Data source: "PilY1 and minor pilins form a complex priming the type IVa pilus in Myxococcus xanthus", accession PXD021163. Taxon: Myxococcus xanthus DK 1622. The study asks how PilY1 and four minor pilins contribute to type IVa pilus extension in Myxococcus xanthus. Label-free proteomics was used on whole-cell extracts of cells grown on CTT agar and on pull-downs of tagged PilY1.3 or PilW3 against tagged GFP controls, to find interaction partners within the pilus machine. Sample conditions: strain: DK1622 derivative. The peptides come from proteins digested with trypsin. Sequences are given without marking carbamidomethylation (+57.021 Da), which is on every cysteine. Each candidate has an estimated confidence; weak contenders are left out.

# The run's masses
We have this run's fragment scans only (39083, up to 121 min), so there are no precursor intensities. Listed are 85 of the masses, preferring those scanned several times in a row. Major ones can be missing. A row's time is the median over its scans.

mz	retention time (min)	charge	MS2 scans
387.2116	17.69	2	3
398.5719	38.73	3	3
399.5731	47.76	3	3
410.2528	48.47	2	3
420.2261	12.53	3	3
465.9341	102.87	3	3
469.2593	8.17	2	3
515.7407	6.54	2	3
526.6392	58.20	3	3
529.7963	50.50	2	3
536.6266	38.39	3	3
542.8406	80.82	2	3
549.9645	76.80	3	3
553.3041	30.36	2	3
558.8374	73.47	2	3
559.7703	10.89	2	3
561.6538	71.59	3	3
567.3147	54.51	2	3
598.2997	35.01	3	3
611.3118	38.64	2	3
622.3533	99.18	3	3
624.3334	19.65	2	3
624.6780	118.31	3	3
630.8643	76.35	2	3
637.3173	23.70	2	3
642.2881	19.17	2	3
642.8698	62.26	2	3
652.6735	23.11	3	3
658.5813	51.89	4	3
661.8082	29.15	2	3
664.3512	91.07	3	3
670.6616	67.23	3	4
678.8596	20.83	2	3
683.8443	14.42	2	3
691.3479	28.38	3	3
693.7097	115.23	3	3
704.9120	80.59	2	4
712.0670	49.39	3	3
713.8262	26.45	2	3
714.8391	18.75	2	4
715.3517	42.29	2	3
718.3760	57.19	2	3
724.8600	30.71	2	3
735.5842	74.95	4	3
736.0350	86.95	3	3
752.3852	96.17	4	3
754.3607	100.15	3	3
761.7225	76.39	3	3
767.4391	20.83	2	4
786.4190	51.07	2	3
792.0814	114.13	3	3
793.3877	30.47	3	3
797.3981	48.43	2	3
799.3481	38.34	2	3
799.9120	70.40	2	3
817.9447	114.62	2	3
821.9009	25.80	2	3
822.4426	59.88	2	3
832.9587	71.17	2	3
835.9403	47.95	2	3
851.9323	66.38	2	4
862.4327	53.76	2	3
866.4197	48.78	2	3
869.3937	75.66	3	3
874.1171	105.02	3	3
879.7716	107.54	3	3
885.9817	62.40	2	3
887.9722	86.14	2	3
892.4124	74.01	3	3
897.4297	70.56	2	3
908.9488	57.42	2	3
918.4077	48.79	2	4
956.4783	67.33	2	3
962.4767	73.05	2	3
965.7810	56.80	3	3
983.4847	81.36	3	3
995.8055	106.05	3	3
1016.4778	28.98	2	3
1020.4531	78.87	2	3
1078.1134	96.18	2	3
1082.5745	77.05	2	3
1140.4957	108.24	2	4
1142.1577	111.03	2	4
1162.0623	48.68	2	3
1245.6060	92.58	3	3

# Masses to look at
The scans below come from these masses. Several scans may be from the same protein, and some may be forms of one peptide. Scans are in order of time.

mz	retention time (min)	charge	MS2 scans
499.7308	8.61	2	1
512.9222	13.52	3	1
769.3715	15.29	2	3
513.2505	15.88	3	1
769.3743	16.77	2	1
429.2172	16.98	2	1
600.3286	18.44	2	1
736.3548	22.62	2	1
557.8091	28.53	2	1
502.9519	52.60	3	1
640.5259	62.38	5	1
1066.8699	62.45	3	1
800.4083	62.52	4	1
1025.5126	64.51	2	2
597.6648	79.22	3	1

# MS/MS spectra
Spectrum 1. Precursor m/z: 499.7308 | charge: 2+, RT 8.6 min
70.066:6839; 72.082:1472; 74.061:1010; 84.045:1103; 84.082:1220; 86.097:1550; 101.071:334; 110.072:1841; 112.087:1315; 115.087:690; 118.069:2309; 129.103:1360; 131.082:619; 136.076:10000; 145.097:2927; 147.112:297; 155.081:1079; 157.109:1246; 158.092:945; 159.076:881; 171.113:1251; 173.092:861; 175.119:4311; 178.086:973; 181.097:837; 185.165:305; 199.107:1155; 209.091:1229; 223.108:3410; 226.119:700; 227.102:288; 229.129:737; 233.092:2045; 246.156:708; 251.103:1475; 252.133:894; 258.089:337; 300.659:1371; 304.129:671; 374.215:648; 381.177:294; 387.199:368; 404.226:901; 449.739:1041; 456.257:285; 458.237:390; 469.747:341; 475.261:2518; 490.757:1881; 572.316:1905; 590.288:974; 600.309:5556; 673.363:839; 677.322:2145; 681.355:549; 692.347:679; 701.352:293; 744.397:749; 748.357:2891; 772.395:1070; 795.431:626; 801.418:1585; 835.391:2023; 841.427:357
Possible sequences:
* YSASDAGTAR	0.99
Peak labels:
70.066:6839 <?>; 72.082:1472 <?>; 74.061:1010 <immonium T>; 84.045:1103 <?>; 84.082:1220 <?>; 86.097:1550 <?>; 101.071:334 <?>; 110.072:1841 <?>; 112.087:1315 <immonium R-NH3>; 115.087:690 <?>; 118.069:2309 <?>; 129.103:1360 <?>; 131.082:619 <?>; 136.076:10000 <immonium Y>; 145.097:2927 <?>; 147.112:297 <?>; 155.081:1079 <?>; 157.109:1246 <y1-H2O>; 158.092:945 <y1-NH3>; 159.076:881 <?>; 171.113:1251 <?>; 173.092:861 <?>; 175.119:4311 <y1>; 178.086:973 <?>; 181.097:837 <?>; 185.165:305 <?>; 199.107:1155 <?>; 209.091:1229 <?>; 223.108:3410 <a2>; 226.119:700 <?>; 227.102:288 <?>; 229.129:737 <y2-NH3>; 233.092:2045 <b2-H2O>; 246.156:708 <y2>; 251.103:1475 <b2>; 252.133:894 <?>; 258.089:337 <?>; 300.659:1371 <?>; 304.129:671 <b3-H2O>; 374.215:648 <?>; 381.177:294 <?>; 387.199:368 <y4-NH3>; 404.226:901 <y4>; 449.739:1041 <?>; 456.257:285 <?>; 458.237:390 <y5-NH3>; 469.747:341 <?>; 475.261:2518 <y5>; 490.757:1881 <?>; 572.316:1905 <?>; 590.288:974 <y6>; 600.309:5556 <?>; 673.363:839 <?>; 677.322:2145 <y7>; 681.355:549 <?>; 692.347:679 <?>; 701.352:293 <?>; 744.397:749 <?>; 748.357:2891 <y8>; 772.395:1070 <?>; 795.431:626 <?>; 801.418:1585 <?>; 835.391:2023 <y9>; 841.427:357 <?>
Another precursor seems to contribute: TPGATPTQAR (2+), giving 199.107 = b2, 374.215 = y3, 572.316 = y5, 673.363 = y6, 744.397 = y7, 801.418 = y8

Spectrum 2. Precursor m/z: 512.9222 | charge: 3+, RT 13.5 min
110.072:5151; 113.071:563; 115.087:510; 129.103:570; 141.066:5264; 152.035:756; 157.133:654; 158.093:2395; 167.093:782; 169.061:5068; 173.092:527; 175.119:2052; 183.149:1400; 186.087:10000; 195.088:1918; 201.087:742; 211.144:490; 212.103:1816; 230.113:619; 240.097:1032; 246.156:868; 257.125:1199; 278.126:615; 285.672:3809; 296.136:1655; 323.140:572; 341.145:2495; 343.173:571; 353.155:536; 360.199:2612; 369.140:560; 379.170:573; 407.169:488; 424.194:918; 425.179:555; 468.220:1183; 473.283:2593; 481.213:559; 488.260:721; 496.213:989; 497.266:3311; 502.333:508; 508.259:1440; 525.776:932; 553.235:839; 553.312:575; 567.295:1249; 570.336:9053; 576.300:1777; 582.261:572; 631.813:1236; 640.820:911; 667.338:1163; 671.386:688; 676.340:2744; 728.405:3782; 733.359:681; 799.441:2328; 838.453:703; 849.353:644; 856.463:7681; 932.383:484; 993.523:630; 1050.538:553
Possible sequences:
* ANAETGHGAGTPLNAR	0.99
Peak labels:
110.072:5151 <immonium H>; 113.071:563 <?>; 115.087:510 <?>; 129.103:570 <?>; 141.066:5264 <?>; 152.035:756 <?>; 157.133:654 <?>; 158.093:2395 <a2>; 167.093:782 <int(GH-CO)>; 169.061:5068 <b2-NH3>; 173.092:527 <int(AE-CO)>; 175.119:2052 <y1>; 183.149:1400 <int(PL-CO)>; 186.087:10000 <b2>; 195.088:1918 <int(GH)>; 201.087:742 <int(AE)>; 211.144:490 <int(PL)>; 212.103:1816 <int(AGT-H2O)>; 230.113:619 <int(AGT)>; 240.097:1032 <b3-NH3>; 246.156:868 <y2>; 257.125:1199 <b3>; 278.126:615 <int(TGH-H2O)>; 285.672:3809 <y5²⁺>; 296.136:1655 <int(TGH)>; 323.140:572 <?>; 341.145:2495 <?>; 343.173:571 <y3-NH3>; 353.155:536 <int(TGHG)>; 360.199:2612 <y3>; 369.140:560 <b4-NH3>; 379.170:573 <?>; 407.169:488 <?>; 424.194:918 <?>; 425.179:555 <b10-NH3²⁺>; 468.220:1183 <?>; 473.283:2593 <y4>; 481.213:559 <?>; 488.260:721 <y10-H2O²⁺>; 496.213:989 <?>; 497.266:3311 <y10²⁺>; 502.333:508 <?>; 508.259:1440 <?>; 525.776:932 <y11²⁺>; 553.235:839 <?>; 553.312:575 <y5-NH3>; 567.295:1249 <y12-H2O²⁺>; 570.336:9053 <y5>; 576.300:1777 <y12²⁺>; 582.261:572 <?>; 631.813:1236 <y13-H2O²⁺>; 640.820:911 <y13²⁺>; 667.338:1163 <y14-H2O²⁺>; 671.386:688 <y6>; 676.340:2744 <y14²⁺>; 728.405:3782 <y7>; 733.359:681 <y15²⁺>; 799.441:2328 <y8>; 838.453:703 <y9-H2O>; 849.353:644 <b10-NH3>; 856.463:7681 <y9>; 932.383:484 <?>; 993.523:630 <y10>; 1050.538:553 <y11>

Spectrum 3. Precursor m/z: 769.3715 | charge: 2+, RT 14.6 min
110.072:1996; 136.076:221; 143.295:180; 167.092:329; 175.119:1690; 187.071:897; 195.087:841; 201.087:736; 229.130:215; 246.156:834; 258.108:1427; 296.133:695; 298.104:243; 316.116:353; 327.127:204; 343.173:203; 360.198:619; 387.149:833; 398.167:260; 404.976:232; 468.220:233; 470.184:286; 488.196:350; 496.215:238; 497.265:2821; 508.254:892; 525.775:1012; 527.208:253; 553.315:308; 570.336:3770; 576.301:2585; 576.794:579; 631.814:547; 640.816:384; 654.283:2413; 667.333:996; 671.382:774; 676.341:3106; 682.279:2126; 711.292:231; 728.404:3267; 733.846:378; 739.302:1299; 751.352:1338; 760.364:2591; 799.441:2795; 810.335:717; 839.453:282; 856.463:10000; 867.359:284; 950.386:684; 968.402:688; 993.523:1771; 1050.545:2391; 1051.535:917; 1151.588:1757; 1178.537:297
Compared with scan 2, the neutral mass is about 0.98 Da heavier. Recurring here: scan 2's y9, y10, y10²⁺, y11, y11²⁺, y12²⁺, y13²⁺ and y14²⁺. Shifted by that mass, divided by the ion's charge: that scan's b2 to 187.071, b3 to 258.108, y15²⁺ to 733.846.
Possible sequences:
* AN[Deamidated]AETGHGAGTPLNAR	0.99
Peak labels:
110.072:1996 <immonium H>; 136.076:221 <?>; 143.295:180 <?>; 167.092:329 <int(GH-CO)>; 175.119:1690 <y1>; 187.071:897 <b2>; 195.087:841 <int(GH)>; 201.087:736 <int(AE)>; 229.130:215 <y2-NH3>; 246.156:834 <y2>; 258.108:1427 <b3>; 296.133:695 <int(TGH)>; 298.104:243 <int(N[Deamidated]AE-H2O)>; 316.116:353 <int(N[Deamidated]AE)>; 327.127:204 <?>; 343.173:203 <y3-NH3>; 360.198:619 <y3>; 387.149:833 <b4>; 398.167:260 <?>; 404.976:232 <?>; 468.220:233 <?>; 470.184:286 <b5-H2O>; 488.196:350 <b5>; 496.215:238 <?>; 497.265:2821 <y10²⁺>; 508.254:892 <?>; 525.775:1012 <y11²⁺>; 527.208:253 <b6-H2O>; 553.315:308 <y5-NH3>; 570.336:3770 <y5>; 576.301:2585 <y12²⁺>; 576.794:579 <?>; 631.814:547 <y13-H2O²⁺>; 640.816:384 <y13²⁺>; 654.283:2413 <a7>; 667.333:996 <y14-H2O²⁺>; 671.382:774 <y6>; 676.341:3106 <y14²⁺>; 682.279:2126 <b7>; 711.292:231 <?>; 728.404:3267 <y7>; 733.846:378 <y15²⁺>; 739.302:1299 <b8>; 751.352:1338 <?>; 760.364:2591 <parent-H2O²⁺>; 799.441:2795 <y8>; 810.335:717 <b9>; 839.453:282 <?>; 856.463:10000 <y9>; 867.359:284 <b10>; 950.386:684 <b11-H2O>; 968.402:688 <b11>; 993.523:1771 <y10>; 1050.545:2391 <y11>; 1051.535:917 <?>; 1151.588:1757 <y12>; 1178.537:297 <b13>

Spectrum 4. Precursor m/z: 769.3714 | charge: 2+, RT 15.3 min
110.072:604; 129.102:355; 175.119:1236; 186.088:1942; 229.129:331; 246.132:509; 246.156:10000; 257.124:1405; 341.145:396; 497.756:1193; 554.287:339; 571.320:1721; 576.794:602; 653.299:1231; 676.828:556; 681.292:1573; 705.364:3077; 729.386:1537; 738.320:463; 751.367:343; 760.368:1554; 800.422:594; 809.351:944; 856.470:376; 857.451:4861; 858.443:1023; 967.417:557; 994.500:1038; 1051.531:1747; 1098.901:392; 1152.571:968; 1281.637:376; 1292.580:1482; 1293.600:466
Against scan 2, the neutral mass is about 0.98 Da heavier. Shared peaks include scan 2's b2, b3, y1 and y2. Moved by the same mass: that scan's y5 to 571.320, y7 to 729.386, y8 to 800.422, y9 to 857.451, y10 to 994.500.
Possible sequences:
* ANAETGHGAGTPLN[Deamidated]AR	0.99
Peak labels:
110.072:604 <immonium H>; 129.102:355 <?>; 175.119:1236 <y1>; 186.088:1942 <b2>; 229.129:331 <a3>; 246.132:509 <?>; 246.156:10000 <y2>; 257.124:1405 <b3>; 341.145:396 <?>; 497.756:1193 <y10²⁺>; 554.287:339 <y5-NH3>; 571.320:1721 <y5>; 576.794:602 <y12²⁺>; 653.299:1231 <a7>; 676.828:556 <y14²⁺>; 681.292:1573 <b7>; 705.364:3077 <?>; 729.386:1537 <y7>; 738.320:463 <b8>; 751.367:343 <?>; 760.368:1554 <parent-H2O²⁺>; 800.422:594 <y8>; 809.351:944 <b9>; 856.470:376 <?>; 857.451:4861 <y9>; 858.443:1023 <?>; 967.417:557 <b11>; 994.500:1038 <y10>; 1051.531:1747 <y11>; 1098.901:392 <?>; 1152.571:968 <y12>; 1281.637:376 <y13>; 1292.580:1482 <b14>; 1293.600:466 <?>

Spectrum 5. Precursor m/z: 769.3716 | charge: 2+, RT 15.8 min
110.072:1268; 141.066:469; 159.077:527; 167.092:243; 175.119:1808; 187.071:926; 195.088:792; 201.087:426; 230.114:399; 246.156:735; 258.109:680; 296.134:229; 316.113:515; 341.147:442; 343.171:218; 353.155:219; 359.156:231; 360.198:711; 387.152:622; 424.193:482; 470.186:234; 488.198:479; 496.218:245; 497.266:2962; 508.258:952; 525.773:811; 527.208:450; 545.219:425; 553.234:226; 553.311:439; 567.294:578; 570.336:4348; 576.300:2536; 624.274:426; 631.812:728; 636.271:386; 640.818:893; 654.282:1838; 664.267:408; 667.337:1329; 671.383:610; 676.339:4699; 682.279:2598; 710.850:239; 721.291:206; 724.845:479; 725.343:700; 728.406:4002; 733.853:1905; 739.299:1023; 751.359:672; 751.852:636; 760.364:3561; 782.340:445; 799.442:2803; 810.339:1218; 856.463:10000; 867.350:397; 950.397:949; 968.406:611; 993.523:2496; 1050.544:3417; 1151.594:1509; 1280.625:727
The same precursor as scan 3. The peaks in common include scan 3's y10²⁺, y11, y11²⁺, y12, y12²⁺, y13²⁺, y14²⁺ and y15²⁺.
Possible sequences:
* AN[Deamidated]AETGHGAGTPLNAR	0.99
Peak labels:
110.072:1268 <immonium H>; 141.066:469 <?>; 159.077:527 <a2>; 167.092:243 <int(GH-CO)>; 175.119:1808 <y1>; 187.071:926 <b2>; 195.088:792 <int(GH)>; 201.087:426 <int(AE)>; 230.114:399 <a3>; 246.156:735 <y2>; 258.109:680 <b3>; 296.134:229 <int(TGH)>; 316.113:515 <int(N[Deamidated]AE)>; 341.147:442 <?>; 343.171:218 <y3-NH3>; 353.155:219 <int(TGHG)>; 359.156:231 <a4>; 360.198:711 <y3>; 387.152:622 <b4>; 424.193:482 <?>; 470.186:234 <b5-H2O>; 488.198:479 <b5>; 496.218:245 <?>; 497.266:2962 <y10²⁺>; 508.258:952 <?>; 525.773:811 <y11²⁺>; 527.208:450 <b6-H2O>; 545.219:425 <b6>; 553.234:226 <?>; 553.311:439 <y5-NH3>; 567.294:578 <y12-H2O²⁺>; 570.336:4348 <y5>; 576.300:2536 <y12²⁺>; 624.274:426 <?>; 631.812:728 <y13-H2O²⁺>; 636.271:386 <?>; 640.818:893 <y13²⁺>; 654.282:1838 <a7>; 664.267:408 <b7-H2O>; 667.337:1329 <y14-H2O²⁺>; 671.383:610 <y6>; 676.339:4699 <y14²⁺>; 682.279:2598 <b7>; 710.850:239 <?>; 721.291:206 <b8-H2O>; 724.845:479 <y15-H2O²⁺>; 725.343:700 <y15-NH3²⁺>; 728.406:4002 <y7>; 733.853:1905 <y15²⁺>; 739.299:1023 <b8>; 751.359:672 <?>; 751.852:636 <?>; 760.364:3561 <parent-H2O²⁺>; 782.340:445 <a9>; 799.442:2803 <y8>; 810.339:1218 <b9>; 856.463:10000 <y9>; 867.350:397 <?>; 950.397:949 <b11-H2O>; 968.406:611 <b11>; 993.523:2496 <y10>; 1050.544:3417 <y11>; 1151.594:1509 <y12>; 1280.625:727 <y13>

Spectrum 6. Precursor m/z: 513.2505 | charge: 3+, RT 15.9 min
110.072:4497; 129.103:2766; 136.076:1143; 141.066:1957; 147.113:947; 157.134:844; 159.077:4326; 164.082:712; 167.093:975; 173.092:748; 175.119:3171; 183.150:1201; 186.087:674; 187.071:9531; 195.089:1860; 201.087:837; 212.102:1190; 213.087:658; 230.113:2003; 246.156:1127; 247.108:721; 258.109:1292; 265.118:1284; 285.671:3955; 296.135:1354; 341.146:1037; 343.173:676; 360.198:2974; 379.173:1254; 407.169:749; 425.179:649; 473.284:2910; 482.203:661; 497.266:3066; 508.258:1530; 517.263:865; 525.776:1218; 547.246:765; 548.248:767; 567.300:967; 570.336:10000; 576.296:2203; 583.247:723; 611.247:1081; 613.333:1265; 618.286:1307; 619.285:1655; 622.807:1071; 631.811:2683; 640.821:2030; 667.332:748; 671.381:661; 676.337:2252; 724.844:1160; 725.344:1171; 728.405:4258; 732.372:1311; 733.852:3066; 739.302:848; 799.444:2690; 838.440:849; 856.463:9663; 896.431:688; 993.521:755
The same neutral mass as scan 5, in a different charge state and at about the same time. Recurring here: that scan's y9, y10, y10²⁺, y11²⁺, y12²⁺, y13²⁺, y14²⁺ and y15²⁺.
Possible sequences:
* AN[Deamidated]AETGHGAGTPLNAR	0.99
Peak labels:
110.072:4497 <immonium H>; 129.103:2766 <?>; 136.076:1143 <?>; 141.066:1957 <?>; 147.113:947 <?>; 157.134:844 <?>; 159.077:4326 <a2>; 164.082:712 <?>; 167.093:975 <int(GH-CO)>; 173.092:748 <int(AE-CO)>; 175.119:3171 <y1>; 183.150:1201 <?>; 186.087:674 <int(NA)>; 187.071:9531 <b2>; 195.089:1860 <int(GH)>; 201.087:837 <int(AE)>; 212.102:1190 <?>; 213.087:658 <?>; 230.113:2003 <a3>; 246.156:1127 <y2>; 247.108:721 <?>; 258.109:1292 <b3>; 265.118:1284 <?>; 285.671:3955 <y5²⁺>; 296.135:1354 <int(TGH)>; 341.146:1037 <?>; 343.173:676 <y3-NH3>; 360.198:2974 <y3>; 379.173:1254 <?>; 407.169:749 <?>; 425.179:649 <b10-H2O²⁺>; 473.284:2910 <y4>; 482.203:661 <?>; 497.266:3066 <y10²⁺>; 508.258:1530 <?>; 517.263:865 <y11-NH3²⁺>; 525.776:1218 <y11²⁺>; 547.246:765 <?>; 548.248:767 <?>; 567.300:967 <y12-H2O²⁺>; 570.336:10000 <y5>; 576.296:2203 <y12²⁺>; 583.247:723 <?>; 611.247:1081 <?>; 613.333:1265 <?>; 618.286:1307 <?>; 619.285:1655 <?>; 622.807:1071 <?>; 631.811:2683 <y13-H2O²⁺>; 640.821:2030 <y13²⁺>; 667.332:748 <y14-H2O²⁺>; 671.381:661 <y6>; 676.337:2252 <y14²⁺>; 724.844:1160 <y15-H2O²⁺>; 725.344:1171 <y15-NH3²⁺>; 728.405:4258 <y7>; 732.372:1311 <?>; 733.852:3066 <y15²⁺>; 739.302:848 <b8>; 799.444:2690 <y8>; 838.440:849 <?>; 856.463:9663 <y9>; 896.431:688 <?>; 993.521:755 <y10>

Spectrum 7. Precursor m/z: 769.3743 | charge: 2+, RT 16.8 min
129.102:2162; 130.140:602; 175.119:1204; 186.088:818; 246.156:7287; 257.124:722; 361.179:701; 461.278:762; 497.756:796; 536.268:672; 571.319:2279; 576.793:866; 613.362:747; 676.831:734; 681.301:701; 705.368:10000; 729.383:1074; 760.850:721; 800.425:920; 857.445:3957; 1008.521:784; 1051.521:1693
Same precursor as scan 4. Recurring here: that scan's y5, y7, y8, y9, y10²⁺, y11, y12²⁺ and y14²⁺.
Possible sequences:
* ANAETGHGAGTPLN[Deamidated]AR	0.99
Peak labels:
129.102:2162 <?>; 130.140:602 <?>; 175.119:1204 <y1>; 186.088:818 <b2>; 246.156:7287 <y2>; 257.124:722 <b3>; 361.179:701 <y3>; 461.278:762 <?>; 497.756:796 <y10²⁺>; 536.268:672 <?>; 571.319:2279 <y5>; 576.793:866 <y12²⁺>; 613.362:747 <?>; 676.831:734 <y14²⁺>; 681.301:701 <b7>; 705.368:10000 <?>; 729.383:1074 <y7>; 760.850:721 <parent-NH3²⁺>; 800.425:920 <y8>; 857.445:3957 <y9>; 1008.521:784 <?>; 1051.521:1693 <y11>

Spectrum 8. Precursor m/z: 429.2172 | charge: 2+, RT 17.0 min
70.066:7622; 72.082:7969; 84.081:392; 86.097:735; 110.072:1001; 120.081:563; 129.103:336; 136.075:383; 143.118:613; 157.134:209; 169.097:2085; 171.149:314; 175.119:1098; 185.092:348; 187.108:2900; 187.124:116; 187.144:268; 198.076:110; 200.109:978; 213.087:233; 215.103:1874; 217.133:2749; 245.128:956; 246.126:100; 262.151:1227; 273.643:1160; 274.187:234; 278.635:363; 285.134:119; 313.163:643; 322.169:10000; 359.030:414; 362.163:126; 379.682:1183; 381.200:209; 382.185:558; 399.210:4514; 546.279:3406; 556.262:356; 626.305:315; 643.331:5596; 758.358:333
Possible sequences:
* VDPFHSR	0.99
Peak labels:
70.066:7622 <immonium P>; 72.082:7969 <immonium V>; 84.081:392 <?>; 86.097:735 <?>; 110.072:1001 <immonium H>; 120.081:563 <immonium F>; 129.103:336 <?>; 136.075:383 <?>; 143.118:613 <?>; 157.134:209 <?>; 169.097:2085 <?>; 171.149:314 <?>; 175.119:1098 <y1>; 185.092:348 <int(DP-CO)>; 187.108:2900 <a2>; 187.124:116 <?>; 187.144:268 <?>; 198.076:110 <?>; 200.109:978 <?>; 213.087:233 <int(DP)>; 215.103:1874 <b2>; 217.133:2749 <int(PF-CO)>; 245.128:956 <int(PF)>; 246.126:100 <?>; 262.151:1227 <y2>; 273.643:1160 <y4²⁺>; 274.187:234 <?>; 278.635:363 <?>; 285.134:119 <int(FH)>; 313.163:643 <y5-H2O²⁺>; 322.169:10000 <y5²⁺>; 359.030:414 <?>; 362.163:126 <?>; 379.682:1183 <y6²⁺>; 381.200:209 <y3-H2O>; 382.185:558 <y3-NH3>; 399.210:4514 <y3>; 546.279:3406 <y4>; 556.262:356 <?>; 626.305:315 <y5-NH3>; 643.331:5596 <y5>; 758.358:333 <y6>

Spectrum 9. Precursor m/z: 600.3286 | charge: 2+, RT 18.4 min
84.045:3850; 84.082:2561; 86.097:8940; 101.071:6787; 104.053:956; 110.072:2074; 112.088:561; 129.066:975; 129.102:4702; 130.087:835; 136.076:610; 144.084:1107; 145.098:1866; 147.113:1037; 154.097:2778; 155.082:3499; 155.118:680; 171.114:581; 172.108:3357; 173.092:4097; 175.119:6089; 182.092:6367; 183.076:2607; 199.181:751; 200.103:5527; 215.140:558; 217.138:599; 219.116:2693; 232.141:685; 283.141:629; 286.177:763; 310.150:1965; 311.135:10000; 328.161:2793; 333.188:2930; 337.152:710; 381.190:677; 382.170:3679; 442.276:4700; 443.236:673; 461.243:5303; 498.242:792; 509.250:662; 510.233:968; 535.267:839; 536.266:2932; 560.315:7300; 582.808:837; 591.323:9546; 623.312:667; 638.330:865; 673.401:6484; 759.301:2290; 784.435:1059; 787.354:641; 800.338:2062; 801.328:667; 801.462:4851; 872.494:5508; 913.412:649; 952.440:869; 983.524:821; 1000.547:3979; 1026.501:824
Possible sequences:
* QAQAQLVQTGR	0.99
Peak labels:
84.045:3850 <immonium Q-NH3>; 84.082:2561 <?>; 86.097:8940 <immonium L/I>; 101.071:6787 <a1>; 104.053:956 <?>; 110.072:2074 <?>; 112.088:561 <immonium R-NH3>; 129.066:975 <?>; 129.102:4702 <?>; 130.087:835 <?>; 136.076:610 <?>; 144.084:1107 <?>; 145.098:1866 <?>; 147.113:1037 <?>; 154.097:2778 <?>; 155.082:3499 <?>; 155.118:680 <?>; 171.114:581 <?>; 172.108:3357 <a2>; 173.092:4097 <?>; 175.119:6089 <y1>; 182.092:6367 <b2-H2O>; 183.076:2607 <b2-NH3>; 199.181:751 <?>; 200.103:5527 <b2>; 215.140:558 <?>; 217.138:599 <?>; 219.116:2693 <?>; 232.141:685 <y2>; 283.141:629 <?>; 286.177:763 <?>; 310.150:1965 <b3-H2O>; 311.135:10000 <b3-NH3>; 328.161:2793 <b3>; 333.188:2930 <y3>; 337.152:710 <?>; 381.190:677 <b4-H2O>; 382.170:3679 <b4-NH3>; 442.276:4700 <?>; 443.236:673 <y4-H2O>; 461.243:5303 <y4>; 498.242:792 <?>; 509.250:662 <b5-H2O>; 510.233:968 <b5-NH3>; 535.267:839 <?>; 536.266:2932 <?>; 560.315:7300 <y5>; 582.808:837 <?>; 591.323:9546 <parent-H2O²⁺>; 623.312:667 <b6-NH3>; 638.330:865 <?>; 673.401:6484 <y6>; 759.301:2290 <?>; 784.435:1059 <y7-NH3>; 787.354:641 <?>; 800.338:2062 <?>; 801.328:667 <?>; 801.462:4851 <y7>; 872.494:5508 <y8>; 913.412:649 <?>; 952.440:869 <?>; 983.524:821 <y9-NH3>; 1000.547:3979 <y9>; 1026.501:824 <?>

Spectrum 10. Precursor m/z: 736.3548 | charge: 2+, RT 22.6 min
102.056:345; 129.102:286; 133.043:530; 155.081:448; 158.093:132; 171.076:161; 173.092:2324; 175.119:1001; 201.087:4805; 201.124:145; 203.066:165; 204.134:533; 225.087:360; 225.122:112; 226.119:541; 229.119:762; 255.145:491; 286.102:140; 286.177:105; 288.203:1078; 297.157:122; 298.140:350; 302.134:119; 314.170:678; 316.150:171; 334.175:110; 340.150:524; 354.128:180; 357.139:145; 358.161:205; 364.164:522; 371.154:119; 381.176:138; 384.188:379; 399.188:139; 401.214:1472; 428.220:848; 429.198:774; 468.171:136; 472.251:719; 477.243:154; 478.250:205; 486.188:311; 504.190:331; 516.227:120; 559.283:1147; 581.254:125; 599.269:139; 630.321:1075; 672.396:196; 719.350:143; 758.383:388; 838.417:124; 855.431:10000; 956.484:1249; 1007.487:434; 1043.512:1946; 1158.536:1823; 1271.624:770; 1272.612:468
Possible sequences:
* AELDSTPQASAPER	0.99
Peak labels:
102.056:345 <immonium E>; 129.102:286 <?>; 133.043:530 <?>; 155.081:448 <?>; 158.093:132 <y1-NH3>; 171.076:161 <?>; 173.092:2324 <a2>; 175.119:1001 <y1>; 201.087:4805 <b2>; 201.124:145 <int(LD-CO)>; 203.066:165 <int(DS)>; 204.134:533 <?>; 225.087:360 <?>; 225.122:112 <?>; 226.119:541 <int(PQ)>; 229.119:762 <int(LD)>; 255.145:491 <?>; 286.102:140 <?>; 286.177:105 <a3>; 288.203:1078 <?>; 297.157:122 <int(PQA)>; 298.140:350 <int(APE)>; 302.134:119 <?>; 314.170:678 <b3>; 316.150:171 <int(LDS)>; 334.175:110 <?>; 340.150:524 <int(ELD-H2O)>; 354.128:180 <?>; 357.139:145 <?>; 358.161:205 <int(ELD)>; 364.164:522 <?>; 371.154:119 <?>; 381.176:138 <?>; 384.188:379 <y3-NH3>; 399.188:139 <?>; 401.214:1472 <y3>; 428.220:848 <y8²⁺>; 429.198:774 <b4>; 468.171:136 <?>; 472.251:719 <y4>; 477.243:154 <?>; 478.250:205 <?>; 486.188:311 <?>; 504.190:331 <?>; 516.227:120 <b5>; 559.283:1147 <y5>; 581.254:125 <?>; 599.269:139 <b6-H2O>; 630.321:1075 <y6>; 672.396:196 <?>; 719.350:143 <?>; 758.383:388 <y7>; 838.417:124 <?>; 855.431:10000 <y8>; 956.484:1249 <y9>; 1007.487:434 <?>; 1043.512:1946 <y10>; 1158.536:1823 <y11>; 1271.624:770 <y12>; 1272.612:468 <?>

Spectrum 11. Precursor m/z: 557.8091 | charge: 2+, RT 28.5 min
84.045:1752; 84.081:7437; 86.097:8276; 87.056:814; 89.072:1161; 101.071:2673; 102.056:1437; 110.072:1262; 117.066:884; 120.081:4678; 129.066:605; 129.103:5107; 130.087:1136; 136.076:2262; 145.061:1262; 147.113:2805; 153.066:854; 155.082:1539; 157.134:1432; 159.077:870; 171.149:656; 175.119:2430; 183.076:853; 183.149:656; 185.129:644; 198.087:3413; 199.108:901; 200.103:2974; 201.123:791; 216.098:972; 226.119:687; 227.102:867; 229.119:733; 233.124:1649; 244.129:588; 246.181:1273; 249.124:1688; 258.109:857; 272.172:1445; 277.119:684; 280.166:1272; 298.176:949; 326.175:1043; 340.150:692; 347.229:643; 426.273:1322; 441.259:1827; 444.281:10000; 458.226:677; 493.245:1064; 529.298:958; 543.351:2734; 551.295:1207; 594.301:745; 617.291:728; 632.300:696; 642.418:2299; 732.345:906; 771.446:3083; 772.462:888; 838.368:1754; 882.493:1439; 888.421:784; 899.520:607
Possible sequences:
* GSAQEVVPTVK	0.99
Peak labels:
84.045:1752 <immonium E-H2O>; 84.081:7437 <immonium K-NH3>; 86.097:8276 <?>; 87.056:814 <?>; 89.072:1161 <?>; 101.071:2673 <immonium Q>; 102.056:1437 <immonium E>; 110.072:1262 <?>; 117.066:884 <a2>; 120.081:4678 <?>; 129.066:605 <?>; 129.103:5107 <y1-H2O>; 130.087:1136 <y1-NH3>; 136.076:2262 <?>; 145.061:1262 <b2>; 147.113:2805 <y1>; 153.066:854 <?>; 155.082:1539 <?>; 157.134:1432 <?>; 159.077:870 <?>; 171.149:656 <?>; 175.119:2430 <?>; 183.076:853 <?>; 183.149:656 <?>; 185.129:644 <?>; 198.087:3413 <b3-H2O>; 199.108:901 <?>; 200.103:2974 <?>; 201.123:791 <?>; 216.098:972 <b3>; 226.119:687 <?>; 227.102:867 <?>; 229.119:733 <?>; 233.124:1649 <?>; 244.129:588 <?>; 246.181:1273 <y2>; 249.124:1688 <?>; 258.109:857 <?>; 272.172:1445 <?>; 277.119:684 <?>; 280.166:1272 <int(VPT-H2O)>; 298.176:949 <int(VPT)>; 326.175:1043 <?>; 340.150:692 <?>; 347.229:643 <y3>; 426.273:1322 <y4-H2O>; 441.259:1827 <y8-H2O²⁺>; 444.281:10000 <y4>; 458.226:677 <?>; 493.245:1064 <?>; 529.298:958 <y10²⁺>; 543.351:2734 <y5>; 551.295:1207 <?>; 594.301:745 <?>; 617.291:728 <?>; 632.300:696 <?>; 642.418:2299 <y6>; 732.345:906 <?>; 771.446:3083 <?>; 772.462:888 <?>; 838.368:1754 <?>; 882.493:1439 <y8-NH3>; 888.421:784 <?>; 899.520:607 <y8>

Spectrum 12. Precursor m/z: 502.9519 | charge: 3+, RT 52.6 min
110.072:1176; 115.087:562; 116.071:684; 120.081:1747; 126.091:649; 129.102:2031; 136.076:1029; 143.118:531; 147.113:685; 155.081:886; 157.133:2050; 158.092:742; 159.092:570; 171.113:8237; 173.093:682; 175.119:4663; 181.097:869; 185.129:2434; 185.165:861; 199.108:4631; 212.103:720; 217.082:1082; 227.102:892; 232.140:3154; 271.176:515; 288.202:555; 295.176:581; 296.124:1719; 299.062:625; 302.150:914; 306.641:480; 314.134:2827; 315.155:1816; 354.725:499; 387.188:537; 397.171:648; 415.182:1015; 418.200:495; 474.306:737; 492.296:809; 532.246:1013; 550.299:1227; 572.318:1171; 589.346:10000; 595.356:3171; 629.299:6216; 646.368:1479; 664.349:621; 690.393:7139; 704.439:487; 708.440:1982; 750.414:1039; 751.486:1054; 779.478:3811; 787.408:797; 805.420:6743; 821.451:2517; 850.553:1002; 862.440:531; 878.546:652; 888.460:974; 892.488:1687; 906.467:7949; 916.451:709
Possible sequences:
* RIPVELAVPNADGR	0.99
Peak labels:
110.072:1176 <?>; 115.087:562 <?>; 116.071:684 <?>; 120.081:1747 <?>; 126.091:649 <?>; 129.102:2031 <?>; 136.076:1029 <?>; 143.118:531 <?>; 147.113:685 <?>; 155.081:886 <?>; 157.133:2050 <?>; 158.092:742 <y1-NH3>; 159.092:570 <?>; 171.113:8237 <?>; 173.093:682 <?>; 175.119:4663 <y1>; 181.097:869 <?>; 185.129:2434 <?>; 185.165:861 <?>; 199.108:4631 <?>; 212.103:720 <?>; 217.082:1082 <?>; 227.102:892 <?>; 232.140:3154 <y2>; 271.176:515 <?>; 288.202:555 <?>; 295.176:581 <?>; 296.124:1719 <?>; 299.062:625 <?>; 302.150:914 <?>; 306.641:480 <y6-NH3²⁺>; 314.134:2827 <?>; 315.155:1816 <y6²⁺>; 354.725:499 <b6²⁺>; 387.188:537 <?>; 397.171:648 <?>; 415.182:1015 <?>; 418.200:495 <y4>; 474.306:737 <?>; 492.296:809 <?>; 532.246:1013 <y5>; 550.299:1227 <?>; 572.318:1171 <?>; 589.346:10000 <?>; 595.356:3171 <b5>; 629.299:6216 <y6>; 646.368:1479 <?>; 664.349:621 <?>; 690.393:7139 <?>; 704.439:487 <?>; 708.440:1982 <b6>; 750.414:1039 <?>; 751.486:1054 <a7>; 779.478:3811 <b7>; 787.408:797 <?>; 805.420:6743 <?>; 821.451:2517 <?>; 850.553:1002 <a8>; 862.440:531 <?>; 878.546:652 <b8>; 888.460:974 <?>; 892.488:1687 <?>; 906.467:7949 <?>; 916.451:709 <?>
Another precursor seems to contribute: IAASIFVER (2+), giving 185.129 = b2, 550.299 = y4, 750.414 = y6, 821.451 = y7, 892.488 = y8

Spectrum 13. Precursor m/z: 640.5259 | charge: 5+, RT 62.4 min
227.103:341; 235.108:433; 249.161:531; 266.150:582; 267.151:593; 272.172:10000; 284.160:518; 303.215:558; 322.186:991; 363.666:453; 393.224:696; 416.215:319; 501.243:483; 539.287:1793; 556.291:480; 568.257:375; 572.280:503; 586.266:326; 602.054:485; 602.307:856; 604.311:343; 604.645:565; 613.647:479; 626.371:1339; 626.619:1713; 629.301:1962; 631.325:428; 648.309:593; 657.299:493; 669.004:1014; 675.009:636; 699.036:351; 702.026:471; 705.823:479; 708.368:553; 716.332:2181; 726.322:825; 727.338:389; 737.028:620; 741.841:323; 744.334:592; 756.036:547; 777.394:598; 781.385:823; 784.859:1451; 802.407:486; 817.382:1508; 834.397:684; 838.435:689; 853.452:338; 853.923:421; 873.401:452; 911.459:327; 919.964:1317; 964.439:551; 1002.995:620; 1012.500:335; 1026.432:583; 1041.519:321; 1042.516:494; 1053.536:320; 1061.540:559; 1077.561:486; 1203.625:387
Possible sequences:
* ALHAYSPLHNVKDGTAYPSVLFTSGANDPR	0.99
Peak labels:
227.103:341 <?>; 235.108:433 <int(AY)>; 249.161:531 <?>; 266.150:582 <int(PSV-H2O)>; 267.151:593 <?>; 272.172:10000 <y2>; 284.160:518 <int(PSV)>; 303.215:558 <?>; 322.186:991 <b3>; 363.666:453 <?>; 393.224:696 <b4>; 416.215:319 <?>; 501.243:483 <y4>; 539.287:1793 <?>; 556.291:480 <b5>; 568.257:375 <?>; 572.280:503 <y5>; 586.266:326 <?>; 602.054:485 <?>; 602.307:856 <?>; 604.311:343 <?>; 604.645:565 <?>; 613.647:479 <b17³⁺>; 626.371:1339 <?>; 626.619:1713 <?>; 629.301:1962 <y6>; 631.325:428 <?>; 648.309:593 <?>; 657.299:493 <?>; 669.004:1014 <?>; 675.009:636 <b19³⁺>; 699.036:351 <?>; 702.026:471 <?>; 705.823:479 <?>; 708.368:553 <?>; 716.332:2181 <y7>; 726.322:825 <?>; 727.338:389 <?>; 737.028:620 <y21³⁺>; 741.841:323 <?>; 744.334:592 <?>; 756.036:547 <?>; 777.394:598 <?>; 781.385:823 <?>; 784.859:1451 <?>; 802.407:486 <?>; 817.382:1508 <y8>; 834.397:684 <?>; 838.435:689 <b16²⁺>; 853.452:338 <b8>; 853.923:421 <?>; 873.401:452 <?>; 911.459:327 <b17-NH3²⁺>; 919.964:1317 <b17²⁺>; 964.439:551 <y9>; 1002.995:620 <b19-H2O²⁺>; 1012.500:335 <?>; 1026.432:583 <?>; 1041.519:321 <?>; 1042.516:494 <?>; 1053.536:320 <?>; 1061.540:559 <b20²⁺>; 1077.561:486 <?>; 1203.625:387 <b11>

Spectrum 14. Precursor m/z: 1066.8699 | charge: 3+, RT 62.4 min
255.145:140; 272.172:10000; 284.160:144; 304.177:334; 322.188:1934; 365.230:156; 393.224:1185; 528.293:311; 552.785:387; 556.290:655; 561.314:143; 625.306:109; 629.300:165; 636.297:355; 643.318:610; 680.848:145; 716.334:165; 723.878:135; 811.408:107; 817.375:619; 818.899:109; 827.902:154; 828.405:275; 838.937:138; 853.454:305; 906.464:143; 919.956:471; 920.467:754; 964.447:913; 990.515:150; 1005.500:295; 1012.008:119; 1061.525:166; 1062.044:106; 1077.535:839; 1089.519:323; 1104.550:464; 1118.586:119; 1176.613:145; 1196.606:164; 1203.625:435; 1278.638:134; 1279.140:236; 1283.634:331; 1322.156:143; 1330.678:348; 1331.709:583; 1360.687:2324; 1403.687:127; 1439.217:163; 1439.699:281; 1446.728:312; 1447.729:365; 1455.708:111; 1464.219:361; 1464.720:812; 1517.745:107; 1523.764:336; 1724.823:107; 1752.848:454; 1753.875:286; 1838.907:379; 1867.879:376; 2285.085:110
The same neutral mass as scan 13, at another charge and at about the same time. The peaks in common include that scan's b11, b17²⁺, b20²⁺, y2, y6, y7, y8 and y9.
Possible sequences:
* ALHAYSPLHNVKDGTAYPSVLFTSGANDPR	0.99
Peak labels:
255.145:140 <y2-NH3>; 272.172:10000 <y2>; 284.160:144 <int(PSV)>; 304.177:334 <b3-H2O>; 322.188:1934 <b3>; 365.230:156 <a4>; 393.224:1185 <b4>; 528.293:311 <a5>; 552.785:387 <b10²⁺>; 556.290:655 <b5>; 561.314:143 <int(PLHNV)>; 625.306:109 <b6-H2O>; 629.300:165 <y6>; 636.297:355 <?>; 643.318:610 <b6>; 680.848:145 <y13²⁺>; 716.334:165 <y7>; 723.878:135 <b13²⁺>; 811.408:107 <?>; 817.375:619 <y8>; 818.899:109 <?>; 827.902:154 <?>; 828.405:275 <?>; 838.937:138 <?>; 853.454:305 <b8>; 906.464:143 <?>; 919.956:471 <b17²⁺>; 920.467:754 <?>; 964.447:913 <y9>; 990.515:150 <b9>; 1005.500:295 <y28³⁺>; 1012.008:119 <b19²⁺>; 1061.525:166 <b20²⁺>; 1062.044:106 <?>; 1077.535:839 <y10>; 1089.519:323 <?>; 1104.550:464 <b10>; 1118.586:119 <?>; 1176.613:145 <y11>; 1196.606:164 <?>; 1203.625:435 <b11>; 1278.638:134 <y24²⁺>; 1279.140:236 <y24²⁺ M+1>; 1283.634:331 <?>; 1322.156:143 <y25²⁺>; 1330.678:348 <?>; 1331.709:583 <b12>; 1360.687:2324 <y13>; 1403.687:127 <y26²⁺>; 1439.217:163 <y27²⁺>; 1439.699:281 <?>; 1446.728:312 <b13>; 1447.729:365 <b13 M+1>; 1455.708:111 <b28-NH3²⁺>; 1464.219:361 <b28²⁺>; 1464.720:812 <b28²⁺ M+1>; 1517.745:107 <?>; 1523.764:336 <y14>; 1724.823:107 <?>; 1752.848:454 <y17>; 1753.875:286 <?>; 1838.907:379 <b17>; 1867.879:376 <y18>; 2285.085:110 <?>

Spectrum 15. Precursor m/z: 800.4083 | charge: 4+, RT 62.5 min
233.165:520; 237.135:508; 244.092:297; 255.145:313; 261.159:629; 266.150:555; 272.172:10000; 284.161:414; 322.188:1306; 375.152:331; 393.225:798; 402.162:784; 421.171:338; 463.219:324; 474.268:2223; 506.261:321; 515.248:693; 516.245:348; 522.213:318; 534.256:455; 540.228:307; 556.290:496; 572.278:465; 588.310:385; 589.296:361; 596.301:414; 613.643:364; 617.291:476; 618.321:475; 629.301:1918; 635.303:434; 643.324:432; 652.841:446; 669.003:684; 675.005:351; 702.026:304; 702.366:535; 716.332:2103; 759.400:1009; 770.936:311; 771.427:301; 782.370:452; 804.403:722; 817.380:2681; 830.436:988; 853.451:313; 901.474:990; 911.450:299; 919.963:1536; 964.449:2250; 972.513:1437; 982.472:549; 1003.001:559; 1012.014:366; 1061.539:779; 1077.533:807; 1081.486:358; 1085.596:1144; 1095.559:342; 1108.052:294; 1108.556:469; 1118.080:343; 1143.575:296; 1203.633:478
The same neutral mass as scan 13, in a different charge state and at about the same time. Shared peaks include scan 13's b19³⁺, b20²⁺, y2, y5, y6, y7, y8 and y9.
Possible sequences:
* ALHAYSPLHNVKDGTAYPSVLFTSGANDPR	0.99
Peak labels:
233.165:520 <int(LF-CO)>; 237.135:508 <?>; 244.092:297 <?>; 255.145:313 <y2-NH3>; 261.159:629 <int(LF)>; 266.150:555 <int(PSV-H2O)>; 272.172:10000 <y2>; 284.161:414 <int(PSV)>; 322.188:1306 <b3>; 375.152:331 <?>; 393.225:798 <b4>; 402.162:784 <?>; 421.171:338 <?>; 463.219:324 <?>; 474.268:2223 <?>; 506.261:321 <?>; 515.248:693 <?>; 516.245:348 <?>; 522.213:318 <?>; 534.256:455 <?>; 540.228:307 <?>; 556.290:496 <b5>; 572.278:465 <y5>; 588.310:385 <?>; 589.296:361 <?>; 596.301:414 <?>; 613.643:364 <b17³⁺>; 617.291:476 <?>; 618.321:475 <?>; 629.301:1918 <y6>; 635.303:434 <?>; 643.324:432 <b6>; 652.841:446 <?>; 669.003:684 <?>; 675.005:351 <b19³⁺>; 702.026:304 <?>; 702.366:535 <?>; 716.332:2103 <y7>; 759.400:1009 <?>; 770.936:311 <?>; 771.427:301 <?>; 782.370:452 <?>; 804.403:722 <?>; 817.380:2681 <y8>; 830.436:988 <?>; 853.451:313 <b8>; 901.474:990 <?>; 911.450:299 <b17-NH3²⁺>; 919.963:1536 <b17²⁺>; 964.449:2250 <y9>; 972.513:1437 <b9-H2O>; 982.472:549 <?>; 1003.001:559 <b19-H2O²⁺>; 1012.014:366 <b19²⁺>; 1061.539:779 <b20²⁺>; 1077.533:807 <y10>; 1081.486:358 <?>; 1085.596:1144 <?>; 1095.559:342 <?>; 1108.052:294 <?>; 1108.556:469 <?>; 1118.080:343 <b21²⁺>; 1143.575:296 <?>; 1203.633:478 <b11>
Another precursor seems to contribute: SAQDIIAAAGIDPTTR (2+), giving 402.162 = b4, 474.268 = y4, 515.248 = b5, 589.296 = y5, 759.400 = y7, 830.436 = y8, 901.474 = y9, 1085.596 = y11

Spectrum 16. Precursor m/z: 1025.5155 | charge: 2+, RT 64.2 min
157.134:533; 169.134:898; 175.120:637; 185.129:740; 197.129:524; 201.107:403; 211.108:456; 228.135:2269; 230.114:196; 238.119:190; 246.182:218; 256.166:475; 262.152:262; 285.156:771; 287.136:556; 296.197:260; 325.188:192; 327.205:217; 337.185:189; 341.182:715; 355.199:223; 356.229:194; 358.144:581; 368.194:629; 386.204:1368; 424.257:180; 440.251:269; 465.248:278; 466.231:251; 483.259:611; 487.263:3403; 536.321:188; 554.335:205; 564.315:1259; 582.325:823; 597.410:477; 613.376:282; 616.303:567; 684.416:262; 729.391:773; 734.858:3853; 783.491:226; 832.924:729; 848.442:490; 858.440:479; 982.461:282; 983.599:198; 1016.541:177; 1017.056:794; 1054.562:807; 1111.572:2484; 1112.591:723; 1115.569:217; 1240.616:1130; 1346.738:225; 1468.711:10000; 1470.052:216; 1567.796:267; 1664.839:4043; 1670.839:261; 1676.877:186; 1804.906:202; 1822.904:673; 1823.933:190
Possible sequences:
* VQGTPVPMEGPVELEPGASR	0.99
Peak labels:
157.134:533 <?>; 169.134:898 <int(PV-CO)>; 175.120:637 <y1>; 185.129:740 <?>; 197.129:524 <int(PV)>; 201.107:403 <?>; 211.108:456 <b2-NH3>; 228.135:2269 <b2>; 230.114:196 <?>; 238.119:190 <?>; 246.182:218 <?>; 256.166:475 <?>; 262.152:262 <y2>; 285.156:771 <b3>; 287.136:556 <int(QGT)>; 296.197:260 <?>; 325.188:192 <?>; 327.205:217 <?>; 337.185:189 <?>; 341.182:715 <?>; 355.199:223 <int(GTPV)>; 356.229:194 <?>; 358.144:581 <int(PME)>; 368.194:629 <b4-H2O>; 386.204:1368 <b4>; 424.257:180 <?>; 440.251:269 <?>; 465.248:278 <b5-H2O>; 466.231:251 <b5-NH3>; 483.259:611 <b5>; 487.263:3403 <y5>; 536.321:188 <?>; 554.335:205 <a6>; 564.315:1259 <b6-H2O>; 582.325:823 <b6>; 597.410:477 <?>; 613.376:282 <?>; 616.303:567 <y6>; 684.416:262 <?>; 729.391:773 <y7>; 734.858:3853 <y14²⁺>; 783.491:226 <?>; 832.924:729 <y16²⁺>; 848.442:490 <?>; 858.440:479 <y8>; 982.461:282 <?>; 983.599:198 <?>; 1016.541:177 <?>; 1017.056:794 <?>; 1054.562:807 <y10>; 1111.572:2484 <y11>; 1112.591:723 <?>; 1115.569:217 <?>; 1240.616:1130 <y12>; 1346.738:225 <?>; 1468.711:10000 <y14>; 1470.052:216 <?>; 1567.796:267 <y15>; 1664.839:4043 <y16>; 1670.839:261 <?>; 1676.877:186 <?>; 1804.906:202 <y18-H2O>; 1822.904:673 <y18>; 1823.933:190 <?>

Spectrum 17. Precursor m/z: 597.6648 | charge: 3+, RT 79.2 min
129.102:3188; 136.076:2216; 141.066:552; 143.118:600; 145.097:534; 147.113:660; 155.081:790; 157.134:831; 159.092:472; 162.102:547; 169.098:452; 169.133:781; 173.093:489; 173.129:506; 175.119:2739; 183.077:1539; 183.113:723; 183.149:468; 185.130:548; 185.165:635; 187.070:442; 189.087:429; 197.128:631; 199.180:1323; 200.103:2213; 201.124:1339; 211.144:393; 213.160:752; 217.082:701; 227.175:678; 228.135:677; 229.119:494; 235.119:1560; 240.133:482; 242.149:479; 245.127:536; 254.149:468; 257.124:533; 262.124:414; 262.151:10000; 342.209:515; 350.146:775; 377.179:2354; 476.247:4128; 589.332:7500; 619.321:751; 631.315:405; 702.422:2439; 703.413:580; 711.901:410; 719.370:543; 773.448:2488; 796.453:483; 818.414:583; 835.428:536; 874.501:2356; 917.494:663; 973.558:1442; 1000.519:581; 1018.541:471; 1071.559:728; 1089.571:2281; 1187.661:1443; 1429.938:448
Possible sequences:
* AQGLPHDVVTAILVDSR	0.99
Peak labels:
129.102:3188 <?>; 136.076:2216 <?>; 141.066:552 <?>; 143.118:600 <?>; 145.097:534 <int(TA-CO)>; 147.113:660 <?>; 155.081:790 <int(TA-H2O)>; 157.134:831 <int(AI-CO)>; 159.092:472 <?>; 162.102:547 <?>; 169.098:452 <?>; 169.133:781 <?>; 173.093:489 <int(TA)>; 173.129:506 <int(VT-CO)>; 175.119:2739 <y1>; 183.077:1539 <b2-NH3>; 183.113:723 <int(VT-H2O)>; 183.149:468 <int(LP-CO)>; 185.130:548 <int(AI)>; 185.165:635 <int(LV-CO)>; 187.070:442 <?>; 189.087:429 <?>; 197.128:631 <?>; 199.180:1323 <int(IL-CO)>; 200.103:2213 <b2>; 201.124:1339 <int(VT)>; 211.144:393 <int(LP)>; 213.160:752 <int(LV)>; 217.082:701 <?>; 227.175:678 <int(IL)>; 228.135:677 <?>; 229.119:494 <?>; 235.119:1560 <int(PH)>; 240.133:482 <?>; 242.149:479 <?>; 245.127:536 <y2-NH3>; 254.149:468 <?>; 257.124:533 <b3>; 262.124:414 <?>; 262.151:10000 <y2>; 342.209:515 <?>; 350.146:775 <int(PHD)>; 377.179:2354 <y3>; 476.247:4128 <y4>; 589.332:7500 <y5>; 619.321:751 <?>; 631.315:405 <?>; 702.422:2439 <y6>; 703.413:580 <?>; 711.901:410 <?>; 719.370:543 <?>; 773.448:2488 <y7>; 796.453:483 <y15²⁺>; 818.414:583 <b8>; 835.428:536 <?>; 874.501:2356 <y8>; 917.494:663 <b9>; 973.558:1442 <y9>; 1000.519:581 <b10-H2O>; 1018.541:471 <b10>; 1071.559:728 <b11-H2O>; 1089.571:2281 <b11>; 1187.661:1443 <y11>; 1429.938:448 <?>

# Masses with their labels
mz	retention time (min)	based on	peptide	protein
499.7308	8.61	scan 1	YSASDAGTAR	Uncharacterized protein (Q1DAE5)
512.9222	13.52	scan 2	ANAETGHGAGTPLNAR	prolyl oligopeptidase (Q1D7P1)
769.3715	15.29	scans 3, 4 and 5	ANAETGHGAGTPLN[Deamidated]AR	prolyl oligopeptidase (Q1D7P1)
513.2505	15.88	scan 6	AN[Deamidated]AETGHGAGTPLNAR	prolyl oligopeptidase (Q1D7P1)
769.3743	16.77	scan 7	ANAETGHGAGTPLN[Deamidated]AR	prolyl oligopeptidase (Q1D7P1)
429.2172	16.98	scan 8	VDPFHSR	prolyl oligopeptidase (Q1D7P1)
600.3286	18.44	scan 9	QAQAQLVQTGR	histidine kinase (Q1CWA4)
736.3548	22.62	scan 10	AELDSTPQASAPER	histidine kinase (Q1CWA4)
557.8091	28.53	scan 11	GSAQEVVPTVK	Efflux transporter, RND family, MFP subunit (Q1DEI9)
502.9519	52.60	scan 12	RIPVELAVPNADGR	Efflux transporter, RND family, MFP subunit (Q1DEI9)
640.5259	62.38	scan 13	ALHAYSPLHNVKDGTAYPSVLFTSGANDPR	prolyl oligopeptidase (Q1D7P1)
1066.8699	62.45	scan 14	ALHAYSPLHNVKDGTAYPSVLFTSGANDPR	prolyl oligopeptidase (Q1D7P1)
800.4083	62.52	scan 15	ALHAYSPLHNVKDGTAYPSVLFTSGANDPR	prolyl oligopeptidase (Q1D7P1)
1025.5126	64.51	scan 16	VQGTPVPMEGPVELEPGASR	histidine kinase (Q1CWA4)
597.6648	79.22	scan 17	AQGLPHDVVTAILVDSR	histidine kinase (Q1CWA4)

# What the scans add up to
- Scans 2, 3, 4, 5, 6, 7, 8, 13, 14 and 15: 3 peptides of prolyl oligopeptidase (MXAN_3129, Q1D7P1). These scans cover residues 632-668 and 688-703 of its 735 residues.
- Scans 9, 10, 16 and 17: 4 peptides of histidine kinase (MXAN_7206, Q1CWA4). These scans cover residues 440-456, 674-693, 830-840 and 1143-1156 of its 1379 residues.
- Scans 11 and 12: 2 peptides of Efflux transporter, RND family, MFP subunit (MXAN_0666, Q1DEI9). These scans cover residues 41-51 and 269-282 of its 369 residues.